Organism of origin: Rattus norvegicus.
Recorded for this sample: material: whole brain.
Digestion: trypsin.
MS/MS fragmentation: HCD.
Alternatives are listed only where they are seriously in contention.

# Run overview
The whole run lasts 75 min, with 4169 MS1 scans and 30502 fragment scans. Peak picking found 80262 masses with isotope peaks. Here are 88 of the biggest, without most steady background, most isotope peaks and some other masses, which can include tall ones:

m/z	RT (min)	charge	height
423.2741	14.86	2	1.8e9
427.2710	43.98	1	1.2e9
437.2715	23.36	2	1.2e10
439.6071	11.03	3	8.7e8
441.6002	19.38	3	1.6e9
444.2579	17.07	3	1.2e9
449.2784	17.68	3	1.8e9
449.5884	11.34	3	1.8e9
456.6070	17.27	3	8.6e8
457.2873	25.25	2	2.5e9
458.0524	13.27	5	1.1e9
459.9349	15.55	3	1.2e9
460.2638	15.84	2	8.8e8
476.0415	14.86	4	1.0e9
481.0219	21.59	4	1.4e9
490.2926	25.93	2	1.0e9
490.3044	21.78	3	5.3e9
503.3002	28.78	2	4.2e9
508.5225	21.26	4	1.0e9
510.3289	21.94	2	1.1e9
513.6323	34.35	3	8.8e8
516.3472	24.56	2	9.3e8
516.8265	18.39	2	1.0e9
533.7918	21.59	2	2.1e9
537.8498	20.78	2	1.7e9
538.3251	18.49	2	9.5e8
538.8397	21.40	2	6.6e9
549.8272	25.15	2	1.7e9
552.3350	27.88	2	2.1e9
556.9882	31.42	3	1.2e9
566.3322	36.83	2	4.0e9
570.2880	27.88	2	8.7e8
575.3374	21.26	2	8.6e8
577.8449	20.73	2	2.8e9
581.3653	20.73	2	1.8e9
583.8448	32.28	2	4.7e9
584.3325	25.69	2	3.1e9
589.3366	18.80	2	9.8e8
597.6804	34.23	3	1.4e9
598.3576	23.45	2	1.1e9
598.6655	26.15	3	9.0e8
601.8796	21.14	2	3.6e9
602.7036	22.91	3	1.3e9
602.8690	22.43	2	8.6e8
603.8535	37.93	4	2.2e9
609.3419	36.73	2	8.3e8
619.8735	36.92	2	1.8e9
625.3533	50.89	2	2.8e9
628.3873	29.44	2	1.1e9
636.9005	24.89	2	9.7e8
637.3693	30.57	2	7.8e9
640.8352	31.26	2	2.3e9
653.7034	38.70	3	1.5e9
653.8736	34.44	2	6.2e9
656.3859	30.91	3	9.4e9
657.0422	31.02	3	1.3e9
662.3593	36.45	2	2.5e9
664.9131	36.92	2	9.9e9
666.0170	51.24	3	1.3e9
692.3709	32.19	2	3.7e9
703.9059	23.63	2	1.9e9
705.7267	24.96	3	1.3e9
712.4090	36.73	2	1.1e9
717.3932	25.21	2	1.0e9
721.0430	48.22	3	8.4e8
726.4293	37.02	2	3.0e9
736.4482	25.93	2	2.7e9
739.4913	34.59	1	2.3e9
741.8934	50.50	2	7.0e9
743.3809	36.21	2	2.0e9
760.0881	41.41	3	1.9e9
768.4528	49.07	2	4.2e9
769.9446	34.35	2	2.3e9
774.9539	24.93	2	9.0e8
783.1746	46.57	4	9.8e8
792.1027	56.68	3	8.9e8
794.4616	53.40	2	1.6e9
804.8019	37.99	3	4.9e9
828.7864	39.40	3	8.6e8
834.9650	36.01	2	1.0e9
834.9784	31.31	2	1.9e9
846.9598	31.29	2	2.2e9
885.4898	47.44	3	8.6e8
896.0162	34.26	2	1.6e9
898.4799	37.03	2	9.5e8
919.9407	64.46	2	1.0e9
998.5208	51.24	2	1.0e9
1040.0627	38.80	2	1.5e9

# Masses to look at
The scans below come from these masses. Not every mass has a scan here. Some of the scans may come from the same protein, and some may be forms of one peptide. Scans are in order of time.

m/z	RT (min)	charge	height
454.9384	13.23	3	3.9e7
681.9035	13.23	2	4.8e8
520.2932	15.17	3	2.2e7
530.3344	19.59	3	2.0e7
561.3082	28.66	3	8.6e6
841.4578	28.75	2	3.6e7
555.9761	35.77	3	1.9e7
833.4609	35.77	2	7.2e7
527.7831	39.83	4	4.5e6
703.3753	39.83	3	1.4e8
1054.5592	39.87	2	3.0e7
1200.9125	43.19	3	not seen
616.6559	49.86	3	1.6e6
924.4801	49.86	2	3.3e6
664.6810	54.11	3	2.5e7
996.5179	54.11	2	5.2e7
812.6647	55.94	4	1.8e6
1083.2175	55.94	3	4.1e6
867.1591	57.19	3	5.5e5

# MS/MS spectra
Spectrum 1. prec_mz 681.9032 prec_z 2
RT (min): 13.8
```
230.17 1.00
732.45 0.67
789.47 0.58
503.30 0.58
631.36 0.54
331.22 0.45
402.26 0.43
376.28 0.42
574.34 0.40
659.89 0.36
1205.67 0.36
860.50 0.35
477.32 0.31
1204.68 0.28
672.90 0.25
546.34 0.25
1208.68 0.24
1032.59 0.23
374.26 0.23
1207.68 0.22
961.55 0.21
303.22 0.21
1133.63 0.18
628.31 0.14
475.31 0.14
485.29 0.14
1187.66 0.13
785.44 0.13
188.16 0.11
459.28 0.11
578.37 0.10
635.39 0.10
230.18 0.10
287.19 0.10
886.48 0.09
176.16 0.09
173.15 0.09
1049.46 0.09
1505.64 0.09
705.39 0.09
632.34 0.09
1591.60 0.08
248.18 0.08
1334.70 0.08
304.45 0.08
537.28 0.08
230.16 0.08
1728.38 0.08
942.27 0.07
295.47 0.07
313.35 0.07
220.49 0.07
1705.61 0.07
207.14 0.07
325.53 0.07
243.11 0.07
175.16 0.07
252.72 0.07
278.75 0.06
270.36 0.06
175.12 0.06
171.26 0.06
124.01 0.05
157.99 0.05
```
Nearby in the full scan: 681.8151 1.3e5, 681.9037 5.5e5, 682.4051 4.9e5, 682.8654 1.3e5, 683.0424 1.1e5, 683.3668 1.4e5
Top candidate: (+229.16)-TATAGPGTTK(+229.16)
ID confidence: confident
Not ruled out: none
Source protein: Microtubule-associated protein 1B (Map1b, P15205)
Peaks accounted for: {"cleaved tag": 230.17, "a(1)": 303.22, "b(1)": 331.22, "a(2)": 374.26, "y(1)": 376.28, "b(2)": 402.26, "a(3)": 475.31, "y(2)": 477.32, "b(3)-H2O": 485.29, "b(3)": 503.30, "a(4)": 546.34, "b(4)": 574.34, "y(3)": 578.37, "b(5)": 631.36, "y(4)": 635.39, "precursor-H2O(2+)": 672.90, "y(5)": 732.45, "b(7)": 785.44, "y(6)": 789.47, "y(7)": 860.50, "b(8)": 886.48, "y(8)": 961.55, "y(9)": 1032.59}

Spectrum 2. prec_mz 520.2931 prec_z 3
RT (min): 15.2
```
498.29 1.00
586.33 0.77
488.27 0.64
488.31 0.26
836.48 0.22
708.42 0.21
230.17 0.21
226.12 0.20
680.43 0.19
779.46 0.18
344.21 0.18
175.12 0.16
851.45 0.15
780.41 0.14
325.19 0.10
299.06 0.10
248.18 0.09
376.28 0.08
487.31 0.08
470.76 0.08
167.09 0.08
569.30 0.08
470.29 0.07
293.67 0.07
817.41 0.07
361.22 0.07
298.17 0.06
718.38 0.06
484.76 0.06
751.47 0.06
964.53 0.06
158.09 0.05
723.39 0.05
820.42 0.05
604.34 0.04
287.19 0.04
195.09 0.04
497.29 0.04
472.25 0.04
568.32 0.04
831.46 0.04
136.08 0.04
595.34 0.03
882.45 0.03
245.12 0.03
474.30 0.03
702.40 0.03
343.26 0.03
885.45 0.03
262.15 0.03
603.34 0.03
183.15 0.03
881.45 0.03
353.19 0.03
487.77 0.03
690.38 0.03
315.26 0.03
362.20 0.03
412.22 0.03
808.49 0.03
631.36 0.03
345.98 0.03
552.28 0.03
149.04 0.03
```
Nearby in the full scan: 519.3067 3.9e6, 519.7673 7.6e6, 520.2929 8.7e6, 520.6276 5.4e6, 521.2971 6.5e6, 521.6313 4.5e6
Top candidate: (+229.16)-GGPGPLAGHPQVSR
ID confidence: confident
Not ruled out: none
Source protein: Protein transport protein Sec31A (Sec31a, Q9Z2Q1)
Peaks accounted for: {"y(1)-NH3": 158.09, "int GH-CO": 167.09, "y(1)": 175.12, "int GH": 195.09, "int PQ": 226.12, "cleaved tag": 230.17, "y(2)-NH3": 245.12, "y(2)": 262.15, "b(1)": 287.19, "y(5)(2+)": 293.67, "int PQV": 325.19, "b(2)": 344.21, "y(6)-H2O(2+)": 353.19, "y(3)": 361.22, "y(6)(2+)": 362.20, "int PQVS": 412.22, "a(4)": 470.29, "y(4)-NH3": 472.25, "b(4)": 498.29, "y(5)-H2O": 568.32, "y(5)-NH3": 569.30, "y(5)": 586.33, "b(5)": 595.34, "a(6)": 680.43, "b(6)": 708.42, "y(6)": 723.39, "a(7)": 751.47, "b(7)": 779.46, "y(7)": 780.41, "a(8)": 808.49, "b(8)": 836.48, "y(8)": 851.45, "y(9)": 964.53}

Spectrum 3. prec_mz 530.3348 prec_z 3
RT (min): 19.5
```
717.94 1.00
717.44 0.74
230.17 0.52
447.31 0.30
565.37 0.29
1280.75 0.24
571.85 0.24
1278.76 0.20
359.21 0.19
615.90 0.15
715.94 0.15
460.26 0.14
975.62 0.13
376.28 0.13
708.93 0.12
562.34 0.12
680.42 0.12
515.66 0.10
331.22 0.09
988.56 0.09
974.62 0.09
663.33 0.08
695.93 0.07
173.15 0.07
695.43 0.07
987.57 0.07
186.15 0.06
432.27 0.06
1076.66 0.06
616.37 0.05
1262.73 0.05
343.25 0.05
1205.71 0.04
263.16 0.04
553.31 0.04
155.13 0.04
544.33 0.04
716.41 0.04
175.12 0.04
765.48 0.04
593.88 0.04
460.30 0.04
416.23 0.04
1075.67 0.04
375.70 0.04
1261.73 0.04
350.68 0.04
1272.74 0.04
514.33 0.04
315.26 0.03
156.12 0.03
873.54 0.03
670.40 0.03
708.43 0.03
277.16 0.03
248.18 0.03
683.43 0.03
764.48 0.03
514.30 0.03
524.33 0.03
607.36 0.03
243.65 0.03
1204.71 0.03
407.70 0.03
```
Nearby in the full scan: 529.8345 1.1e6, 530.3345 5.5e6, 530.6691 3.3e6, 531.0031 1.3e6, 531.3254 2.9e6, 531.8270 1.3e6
Top candidate: (+229.16)-ETPLK(+229.16)DAK(+229.16)
ID confidence: confident
Not ruled out: none
Source protein: Microtubule-associated protein 1B (Map1b, P15205)
Peaks accounted for: {"cleaved tag": 230.17, "a(1)": 331.22, "b(1)": 359.21, "y(1)": 376.28, "a(2)": 432.27, "y(2)": 447.31, "b(2)": 460.26, "y(4)(2+)": 460.30, "b(5)(2+)": 514.33, "precursor-H2O(3+)": 524.33, "y(3)-H2O": 544.33, "y(3)": 562.34, "y(6)(2+)": 565.37, "b(6)(2+)": 571.85, "b(7)(2+)": 607.36, "y(7)(2+)": 615.90, "b(4)": 670.40, "int PLK(+229.16)D": 683.43}

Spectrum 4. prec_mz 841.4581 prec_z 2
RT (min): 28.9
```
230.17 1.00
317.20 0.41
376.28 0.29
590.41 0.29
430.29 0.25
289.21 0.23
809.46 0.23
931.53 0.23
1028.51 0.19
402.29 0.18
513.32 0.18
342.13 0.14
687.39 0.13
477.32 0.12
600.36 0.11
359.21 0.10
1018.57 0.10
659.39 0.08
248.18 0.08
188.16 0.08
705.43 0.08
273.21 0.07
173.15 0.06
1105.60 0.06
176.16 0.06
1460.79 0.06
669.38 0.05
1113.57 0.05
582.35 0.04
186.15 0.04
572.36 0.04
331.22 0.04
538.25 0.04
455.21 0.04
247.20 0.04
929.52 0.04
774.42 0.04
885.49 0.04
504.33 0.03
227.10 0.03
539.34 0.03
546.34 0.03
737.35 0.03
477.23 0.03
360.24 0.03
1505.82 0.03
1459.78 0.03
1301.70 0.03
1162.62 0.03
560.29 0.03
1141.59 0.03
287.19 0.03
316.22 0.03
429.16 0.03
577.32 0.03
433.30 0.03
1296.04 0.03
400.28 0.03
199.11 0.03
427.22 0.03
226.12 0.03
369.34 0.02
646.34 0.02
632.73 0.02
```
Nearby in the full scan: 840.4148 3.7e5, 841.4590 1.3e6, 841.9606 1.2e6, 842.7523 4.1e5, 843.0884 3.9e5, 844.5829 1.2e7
Top candidate: (+229.16)-SLM(+15.99)SSPEDLTK(+229.16)
ID confidence: confident
Not ruled out: none
Source protein: Microtubule-associated protein 1B (Map1b, P15205)
Peaks accounted for: {"cleaved tag": 230.17, "a(1)": 289.21, "b(1)": 317.20, "int PED": 342.13, "y(1)": 376.28, "a(2)": 402.29, "int SPED": 429.16, "b(2)": 430.29, "int PEDL": 455.21, "y(2)": 477.32, "b(3)-CH4SO": 513.32, "b(3)": 577.32, "y(3)": 590.41, "b(4)-CH4SO": 600.36, "b(5)-CH4SO": 687.39, "y(4)": 705.43, "precursor-CH4SO(2+)": 809.46, "y(6)": 931.53, "y(7)": 1018.57, "b(8)-CH4SO": 1028.51, "y(8)": 1105.60, "b(9)-CH4SO": 1141.59}

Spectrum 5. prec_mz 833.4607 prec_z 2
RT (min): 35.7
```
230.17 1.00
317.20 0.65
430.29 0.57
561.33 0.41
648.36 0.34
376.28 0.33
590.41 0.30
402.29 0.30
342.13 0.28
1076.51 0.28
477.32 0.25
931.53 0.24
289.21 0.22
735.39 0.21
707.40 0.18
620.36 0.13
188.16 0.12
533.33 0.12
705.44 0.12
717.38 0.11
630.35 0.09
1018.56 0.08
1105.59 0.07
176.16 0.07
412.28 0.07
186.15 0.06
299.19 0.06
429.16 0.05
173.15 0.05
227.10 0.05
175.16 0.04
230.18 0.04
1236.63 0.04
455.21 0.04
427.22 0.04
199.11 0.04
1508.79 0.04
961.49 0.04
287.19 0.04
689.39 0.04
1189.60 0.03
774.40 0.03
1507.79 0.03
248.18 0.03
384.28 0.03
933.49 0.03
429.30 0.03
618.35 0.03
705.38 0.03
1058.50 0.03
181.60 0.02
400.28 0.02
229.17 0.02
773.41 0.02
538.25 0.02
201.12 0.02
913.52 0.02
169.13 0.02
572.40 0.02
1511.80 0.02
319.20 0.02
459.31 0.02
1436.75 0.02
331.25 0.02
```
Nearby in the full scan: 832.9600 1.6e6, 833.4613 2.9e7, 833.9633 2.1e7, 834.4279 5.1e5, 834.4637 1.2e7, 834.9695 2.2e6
Relative to scan 4, this peptide measures about 15.99 Da lighter. Recurring here: that scan's b(2), y(1), y(2), y(3), y(4), y(6), y(7) and y(8). Shifted by that mass: scan 4's b(3) to 561.33.
Top candidate: (+229.16)-SLMSSPEDLTK(+229.16)
ID confidence: confident
Not ruled out: none
Source protein: Microtubule-associated protein 1B (Map1b, P15205)
Peaks accounted for: {"int PE-CO": 199.11, "int PE": 227.10, "cleaved tag": 230.17, "a(1)": 289.21, "b(1)": 317.20, "int PED": 342.13, "y(1)": 376.28, "a(2)": 402.29, "b(2)-H2O": 412.28, "int SPED": 429.16, "b(2)": 430.29, "int PEDL": 455.21, "y(2)-H2O": 459.31, "y(2)": 477.32, "a(3)": 533.33, "b(3)": 561.33, "y(3)-H2O": 572.40, "y(3)": 590.41, "a(4)": 620.36, "b(4)-H2O": 630.35, "b(4)": 648.36, "y(4)": 705.44, "a(5)": 707.40, "b(5)-H2O": 717.38, "b(5)": 735.39, "y(6)-H2O": 913.52, "y(6)": 931.53, "a(7)": 933.49, "b(7)": 961.49, "y(7)": 1018.56, "b(8)-H2O": 1058.50, "b(8)": 1076.51, "y(8)": 1105.59, "b(9)": 1189.60, "y(9)": 1236.63}

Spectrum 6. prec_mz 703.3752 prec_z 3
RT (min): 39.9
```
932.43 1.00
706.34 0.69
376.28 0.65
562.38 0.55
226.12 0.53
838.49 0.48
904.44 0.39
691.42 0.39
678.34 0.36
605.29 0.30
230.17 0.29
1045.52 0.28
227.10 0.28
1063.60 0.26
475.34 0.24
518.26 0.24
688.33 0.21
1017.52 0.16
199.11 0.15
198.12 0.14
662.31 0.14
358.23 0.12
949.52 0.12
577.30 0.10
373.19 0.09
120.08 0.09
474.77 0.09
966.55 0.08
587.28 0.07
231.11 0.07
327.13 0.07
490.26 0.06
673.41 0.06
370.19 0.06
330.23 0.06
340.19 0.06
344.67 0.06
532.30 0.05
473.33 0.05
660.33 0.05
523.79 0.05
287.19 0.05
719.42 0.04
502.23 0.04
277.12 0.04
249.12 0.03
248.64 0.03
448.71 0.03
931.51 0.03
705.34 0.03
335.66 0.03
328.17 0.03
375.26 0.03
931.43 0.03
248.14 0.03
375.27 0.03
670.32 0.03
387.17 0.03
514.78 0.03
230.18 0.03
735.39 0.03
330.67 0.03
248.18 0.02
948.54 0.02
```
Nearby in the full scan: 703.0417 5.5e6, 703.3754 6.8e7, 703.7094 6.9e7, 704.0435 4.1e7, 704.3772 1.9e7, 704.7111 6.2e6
Top candidate: (+229.16)-GAC(+57.02)STPELPQFESVK(+229.16)
ID confidence: confident
Not ruled out: none
Source protein: Band 4.1-like protein 1 (Epb41l1, Q9WTP0)
Peaks accounted for: {"imm. F": 120.08, "int PQ-CO": 198.12, "int TP": 199.11, "int PQ": 226.12, "int PE": 227.10, "cleaved tag": 230.17, "int FE-CO": 249.12, "int FE": 277.12, "b(1)": 287.19, "a(2)": 330.23, "int PEL": 340.19, "b(2)": 358.23, "int PQF": 373.19, "y(1)": 376.28, "y(6)-H2O(2+)": 474.77, "y(2)": 475.34, "a(3)": 490.26, "int PQFE": 502.23, "b(3)": 518.26, "y(7)-NH3(2+)": 523.79, "y(7)(2+)": 532.30, "y(3)": 562.38, "a(4)": 577.30, "b(4)-H2O": 587.28, "b(4)": 605.29, "y(4)-H2O": 673.41, "a(5)": 678.34, "b(5)-H2O": 688.33, "y(4)": 691.42, "b(5)": 706.34, "y(5)": 838.49, "a(7)": 904.44, "b(7)": 932.43, "y(6)-H2O": 948.54, "y(6)-NH3": 949.52, "y(6)": 966.55, "a(8)": 1017.52, "b(8)": 1045.52, "y(7)": 1063.60}

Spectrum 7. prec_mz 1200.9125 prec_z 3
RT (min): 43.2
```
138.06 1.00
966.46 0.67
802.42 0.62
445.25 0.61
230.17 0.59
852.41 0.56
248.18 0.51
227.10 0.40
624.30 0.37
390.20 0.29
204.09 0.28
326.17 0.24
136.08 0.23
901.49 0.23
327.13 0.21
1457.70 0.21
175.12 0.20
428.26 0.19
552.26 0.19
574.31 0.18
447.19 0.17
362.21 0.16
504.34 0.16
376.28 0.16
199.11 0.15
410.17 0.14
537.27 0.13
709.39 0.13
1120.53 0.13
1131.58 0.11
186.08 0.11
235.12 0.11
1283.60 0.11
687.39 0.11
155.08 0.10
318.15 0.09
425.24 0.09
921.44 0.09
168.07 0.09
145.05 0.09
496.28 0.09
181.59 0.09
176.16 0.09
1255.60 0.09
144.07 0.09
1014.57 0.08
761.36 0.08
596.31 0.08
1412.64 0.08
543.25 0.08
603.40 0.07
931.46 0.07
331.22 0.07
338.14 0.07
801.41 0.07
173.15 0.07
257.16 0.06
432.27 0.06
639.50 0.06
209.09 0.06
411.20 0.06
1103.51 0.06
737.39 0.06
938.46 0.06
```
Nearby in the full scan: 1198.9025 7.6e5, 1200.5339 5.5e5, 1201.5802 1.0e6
Top candidate: (+229.16)-C(+57.02)FSIDNPGYEPEVVAVHPGGDTVAVGGSDGNVR
ID confidence: probable
Not ruled out: none
Source protein: WD repeat-containing protein 1 (Wdr1, Q5RKI0)
Peaks accounted for: {"imm. Y": 136.08, "y(1)": 175.12, "cleaved tag": 230.17, "y(2)-NH3": 257.16, "int PGY": 318.15, "int PEV": 326.17, "int DNP": 327.13, "a(1)": 362.21, "b(1)": 390.20, "int PEVV": 425.24, "y(4)": 445.25, "int PGYE": 447.19, "int PEVVA": 496.28, "b(2)": 537.27, "y(5)-NH3": 543.25, "a(3)": 596.31, "b(3)": 624.30, "a(4)": 709.39, "b(4)": 737.39, "y(8)": 761.36, "b(5)": 852.41, "y(10)": 931.46, "a(6)": 938.46, "b(6)": 966.46, "b(8)-NH3": 1103.51, "b(8)": 1120.53, "y(12)": 1131.58, "a(9)": 1255.60, "b(9)": 1283.60, "b(10)": 1412.64, "y(16)": 1457.70}

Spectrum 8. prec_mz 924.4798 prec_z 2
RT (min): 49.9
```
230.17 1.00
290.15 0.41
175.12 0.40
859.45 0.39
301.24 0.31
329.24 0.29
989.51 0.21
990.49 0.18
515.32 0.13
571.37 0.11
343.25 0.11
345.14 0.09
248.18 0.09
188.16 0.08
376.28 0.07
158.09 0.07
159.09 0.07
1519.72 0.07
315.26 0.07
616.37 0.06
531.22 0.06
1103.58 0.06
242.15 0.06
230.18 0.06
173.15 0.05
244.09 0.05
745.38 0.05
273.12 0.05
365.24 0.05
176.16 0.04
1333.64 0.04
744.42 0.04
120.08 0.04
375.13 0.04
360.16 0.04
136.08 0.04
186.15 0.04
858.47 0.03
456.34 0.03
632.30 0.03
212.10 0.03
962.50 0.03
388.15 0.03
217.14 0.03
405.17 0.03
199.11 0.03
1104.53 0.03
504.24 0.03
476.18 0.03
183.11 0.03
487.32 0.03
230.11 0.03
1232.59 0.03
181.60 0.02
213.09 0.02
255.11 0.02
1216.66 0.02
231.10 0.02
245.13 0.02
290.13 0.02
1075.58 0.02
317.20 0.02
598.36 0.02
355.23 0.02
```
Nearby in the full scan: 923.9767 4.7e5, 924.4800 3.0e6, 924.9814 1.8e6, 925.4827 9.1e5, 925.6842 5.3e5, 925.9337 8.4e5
Top candidate: (+229.16)-VWTQDMILQVDDR
ID confidence: confident
Not ruled out: none
Source protein: Epidermal growth factor receptor kinase substrate 8 (Eps8, F1M3L7)
Peaks accounted for: {"y(1)-NH3": 158.09, "imm. W": 159.09, "y(1)": 175.12, "int TQ-H2O": 212.10, "int MI-CO": 217.14, "int TQ": 230.11, "cleaved tag": 230.17, "int LQ": 242.15, "int QD": 244.09, "int MI": 245.13, "y(2)-NH3": 273.12, "y(2)": 290.15, "a(1)": 301.24, "b(1)": 329.24, "int TQD": 345.14, "int ILQ": 355.23, "int DMI": 360.16, "int QDM": 375.13, "y(3)-NH3": 388.15, "y(3)": 405.17, "int TQDM": 476.18, "a(2)": 487.32, "y(4)": 504.24, "b(2)": 515.32, "int WTQD": 531.22, "b(3)-H2O": 598.36, "b(3)": 616.37, "y(5)": 632.30, "b(4)": 744.42, "y(6)": 745.38, "y(7)": 858.47, "b(5)": 859.45, "a(6)": 962.50, "y(8)": 989.51, "b(6)": 990.49, "a(7)": 1075.58, "b(7)": 1103.58, "y(9)": 1104.53, "b(8)": 1216.66, "y(10)": 1232.59, "y(11)": 1333.64, "y(12)": 1519.72}

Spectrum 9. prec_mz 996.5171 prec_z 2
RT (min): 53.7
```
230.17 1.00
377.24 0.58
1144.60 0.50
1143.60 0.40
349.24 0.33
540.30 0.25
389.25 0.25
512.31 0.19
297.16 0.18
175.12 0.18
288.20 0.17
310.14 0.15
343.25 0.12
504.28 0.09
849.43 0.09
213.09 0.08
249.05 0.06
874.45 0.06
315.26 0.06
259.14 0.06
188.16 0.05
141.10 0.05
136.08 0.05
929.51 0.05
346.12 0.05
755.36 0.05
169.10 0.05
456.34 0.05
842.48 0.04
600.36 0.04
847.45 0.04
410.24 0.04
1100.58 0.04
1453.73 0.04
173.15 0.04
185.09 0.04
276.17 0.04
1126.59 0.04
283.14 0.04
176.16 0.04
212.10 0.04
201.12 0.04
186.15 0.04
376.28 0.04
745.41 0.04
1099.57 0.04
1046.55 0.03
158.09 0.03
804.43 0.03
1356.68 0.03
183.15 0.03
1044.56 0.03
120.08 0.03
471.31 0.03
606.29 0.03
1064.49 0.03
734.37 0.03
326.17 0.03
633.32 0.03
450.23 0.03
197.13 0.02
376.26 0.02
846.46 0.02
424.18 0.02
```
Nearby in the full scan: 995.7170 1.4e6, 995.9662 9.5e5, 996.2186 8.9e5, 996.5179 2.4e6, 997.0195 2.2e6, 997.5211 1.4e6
Top candidate: (+229.16)-FYPPDPAQLTEDITR
ID confidence: confident
Not ruled out: none
Source protein: Band 4.1-like protein 1 (Epb41l1, Q9WTP0)
Peaks accounted for: {"imm. F": 120.08, "imm. Y": 136.08, "int PA-CO": 141.10, "y(1)-NH3": 158.09, "int PA": 169.10, "y(1)": 175.12, "int PD-CO": 185.09, "int PD": 213.09, "cleaved tag": 230.17, "y(2)-NH3": 259.14, "y(2)": 276.17, "int PAQ": 297.16, "int PPD": 310.14, "int TED": 346.12, "a(1)": 349.24, "b(1)": 377.24, "y(3)": 389.25, "int PAQL": 410.24, "y(4)": 504.28, "a(2)": 512.31, "b(2)": 540.30, "int PPDPAQ": 606.29, "y(5)": 633.32, "y(6)": 734.37, "y(7)": 847.45, "b(5)": 849.43, "y(9)": 1046.55, "y(10)": 1143.60, "y(10) iso1": 1144.60}

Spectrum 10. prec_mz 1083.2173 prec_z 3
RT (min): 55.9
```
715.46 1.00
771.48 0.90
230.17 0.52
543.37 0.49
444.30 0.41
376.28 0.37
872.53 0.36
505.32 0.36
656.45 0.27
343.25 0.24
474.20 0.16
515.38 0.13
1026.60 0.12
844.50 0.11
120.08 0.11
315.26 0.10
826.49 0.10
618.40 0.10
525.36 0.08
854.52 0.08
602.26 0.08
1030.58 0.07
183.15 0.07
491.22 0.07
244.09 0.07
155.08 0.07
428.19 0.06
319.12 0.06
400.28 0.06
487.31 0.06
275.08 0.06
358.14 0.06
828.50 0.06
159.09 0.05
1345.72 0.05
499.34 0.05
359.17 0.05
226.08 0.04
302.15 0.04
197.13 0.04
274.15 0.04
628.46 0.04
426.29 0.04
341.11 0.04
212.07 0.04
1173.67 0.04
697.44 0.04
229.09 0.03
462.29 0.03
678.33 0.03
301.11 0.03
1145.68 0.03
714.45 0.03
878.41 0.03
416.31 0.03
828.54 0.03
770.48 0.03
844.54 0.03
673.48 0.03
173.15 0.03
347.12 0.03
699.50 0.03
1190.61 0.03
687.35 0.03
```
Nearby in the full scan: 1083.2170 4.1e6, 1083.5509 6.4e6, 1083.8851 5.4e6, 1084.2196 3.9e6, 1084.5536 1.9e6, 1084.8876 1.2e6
Top candidate: (+229.16)-LTVIDTPGFGDQINNENC(+57.02)WEPIEK(+229.16)
ID confidence: confident
Not ruled out: none
Source protein: Neuronal-specific septin-3 (Septin3, Q9WU34)
Peaks accounted for: {"imm. F": 120.08, "int PG": 155.08, "imm. W": 159.09, "int NN": 229.09, "cleaved tag": 230.17, "int DQ": 244.09, "int NC(+57.02)": 275.08, "int GDQ": 301.11, "int PGF": 302.15, "a(1)": 315.26, "int C(+57.02)W-CO": 319.12, "b(1)": 343.25, "int C(+57.02)W": 347.12, "int NNE": 358.14, "int PGFG": 359.17, "y(1)": 376.28, "a(2)": 416.31, "b(2)-H2O": 426.29, "b(2)": 444.30, "int PGFGD": 474.20, "y(2)-H2O": 487.31, "y(2)": 505.32, "a(3)": 515.38, "b(3)-H2O": 525.36, "b(3)": 543.37, "int PGFGDQ": 602.26, "y(3)": 618.40, "a(4)": 628.46, "b(4)": 656.45, "y(4)-H2O": 697.44, "y(4)": 715.46, "b(5)": 771.48, "y(5)-H2O": 826.49, "y(5)": 844.50, "b(6)-H2O": 854.52, "b(6)": 872.53, "b(8)": 1026.60, "y(6)": 1030.58, "a(9)": 1145.68, "b(9)": 1173.67, "y(7)": 1190.61, "b(11)": 1345.72}

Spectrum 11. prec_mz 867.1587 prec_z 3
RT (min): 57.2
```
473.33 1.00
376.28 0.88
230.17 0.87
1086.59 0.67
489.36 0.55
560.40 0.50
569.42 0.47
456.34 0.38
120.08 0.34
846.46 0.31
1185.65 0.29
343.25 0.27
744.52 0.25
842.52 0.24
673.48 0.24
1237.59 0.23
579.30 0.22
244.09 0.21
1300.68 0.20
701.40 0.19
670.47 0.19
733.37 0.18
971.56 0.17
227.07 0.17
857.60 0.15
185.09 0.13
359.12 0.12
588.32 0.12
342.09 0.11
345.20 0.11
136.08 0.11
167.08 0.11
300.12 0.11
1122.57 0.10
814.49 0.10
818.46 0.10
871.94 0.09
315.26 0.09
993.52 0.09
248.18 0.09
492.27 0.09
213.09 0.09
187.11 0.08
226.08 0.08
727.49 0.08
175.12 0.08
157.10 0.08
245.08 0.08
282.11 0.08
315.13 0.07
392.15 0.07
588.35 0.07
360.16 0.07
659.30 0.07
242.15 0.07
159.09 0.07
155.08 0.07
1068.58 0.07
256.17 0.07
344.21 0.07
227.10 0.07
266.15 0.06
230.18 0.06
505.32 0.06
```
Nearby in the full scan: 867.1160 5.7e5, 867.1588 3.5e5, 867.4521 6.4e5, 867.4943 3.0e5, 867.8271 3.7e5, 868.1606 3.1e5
Top candidate: (+229.16)-IIITGDEDVDQDQALALAIK(+229.16)
ID confidence: confident
Not ruled out: none
Source protein: Band 4.1-like protein 1 (Epb41l1, Q9WTP0)
Peaks accounted for: {"int DE-H2O": 227.07, "cleaved tag": 230.17, "int DQ": 244.09, "int DE": 245.08, "int ALA": 256.17, "int DQA": 315.13, "a(1)": 315.26, "b(1)": 343.25, "int DQD": 359.12, "y(1)": 376.28, "b(2)": 456.34, "y(2)": 489.36, "y(3)": 560.40, "b(3)": 569.42, "b(4)": 670.47, "y(4)": 673.48, "b(5)": 727.49, "y(5)": 744.52, "b(6)": 842.52, "y(6)": 857.60, "b(7)": 971.56, "b(8)-H2O": 1068.58, "b(8)": 1086.59, "b(9)": 1185.65, "b(10)": 1300.68}

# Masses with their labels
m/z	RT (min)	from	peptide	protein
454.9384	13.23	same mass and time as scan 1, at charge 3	(+229.16)-TATAGPGTTK(+229.16)	Map1b
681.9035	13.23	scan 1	(+229.16)-TATAGPGTTK(+229.16)	Map1b
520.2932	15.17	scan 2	(+229.16)-GGPGPLAGHPQVSR	Sec31a
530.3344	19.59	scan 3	(+229.16)-ETPLK(+229.16)DAK(+229.16)	Map1b
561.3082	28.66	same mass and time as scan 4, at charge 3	(+229.16)-SLM(+15.99)SSPEDLTK(+229.16)	Map1b
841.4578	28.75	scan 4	(+229.16)-SLM(+15.99)SSPEDLTK(+229.16)	Map1b
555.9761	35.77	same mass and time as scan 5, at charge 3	(+229.16)-SLMSSPEDLTK(+229.16)	Map1b
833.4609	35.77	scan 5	(+229.16)-SLMSSPEDLTK(+229.16)	Map1b
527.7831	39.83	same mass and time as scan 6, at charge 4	(+229.16)-GAC(+57.02)STPELPQFESVK(+229.16)	Epb41l1
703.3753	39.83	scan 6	(+229.16)-GAC(+57.02)STPELPQFESVK(+229.16)	Epb41l1
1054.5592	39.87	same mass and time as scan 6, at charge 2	(+229.16)-GAC(+57.02)STPELPQFESVK(+229.16)	Epb41l1
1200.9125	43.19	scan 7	(+229.16)-C(+57.02)FSIDNPGYEPEVVAVHPGGDTVAVGGSDGNVR	Wdr1
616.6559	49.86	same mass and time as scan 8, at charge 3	(+229.16)-VWTQDMILQVDDR	Eps8
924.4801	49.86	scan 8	(+229.16)-VWTQDMILQVDDR	Eps8
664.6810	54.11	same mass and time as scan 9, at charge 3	(+229.16)-FYPPDPAQLTEDITR	Epb41l1
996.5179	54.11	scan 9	(+229.16)-FYPPDPAQLTEDITR	Epb41l1
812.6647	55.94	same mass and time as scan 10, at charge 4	(+229.16)-LTVIDTPGFGDQINNENC(+57.02)WEPIEK(+229.16)	Septin3
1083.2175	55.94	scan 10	(+229.16)-LTVIDTPGFGDQINNENC(+57.02)WEPIEK(+229.16)	Septin3
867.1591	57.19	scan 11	(+229.16)-IIITGDEDVDQDQALALAIK(+229.16)	Epb41l1

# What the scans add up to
- Scans 1, 3, 4 and 5: 3 peptides of Microtubule-associated protein 1B (Map1b, P15205). These scans cover residues 701-708, 821-831 and 2327-2336 of its 2461 residues.
- Scans 6, 9 and 11: 3 peptides of Band 4.1-like protein 1 (Epb41l1, Q9WTP0). These scans cover residues 175-189, 681-695 and 826-845 of its 879 residues.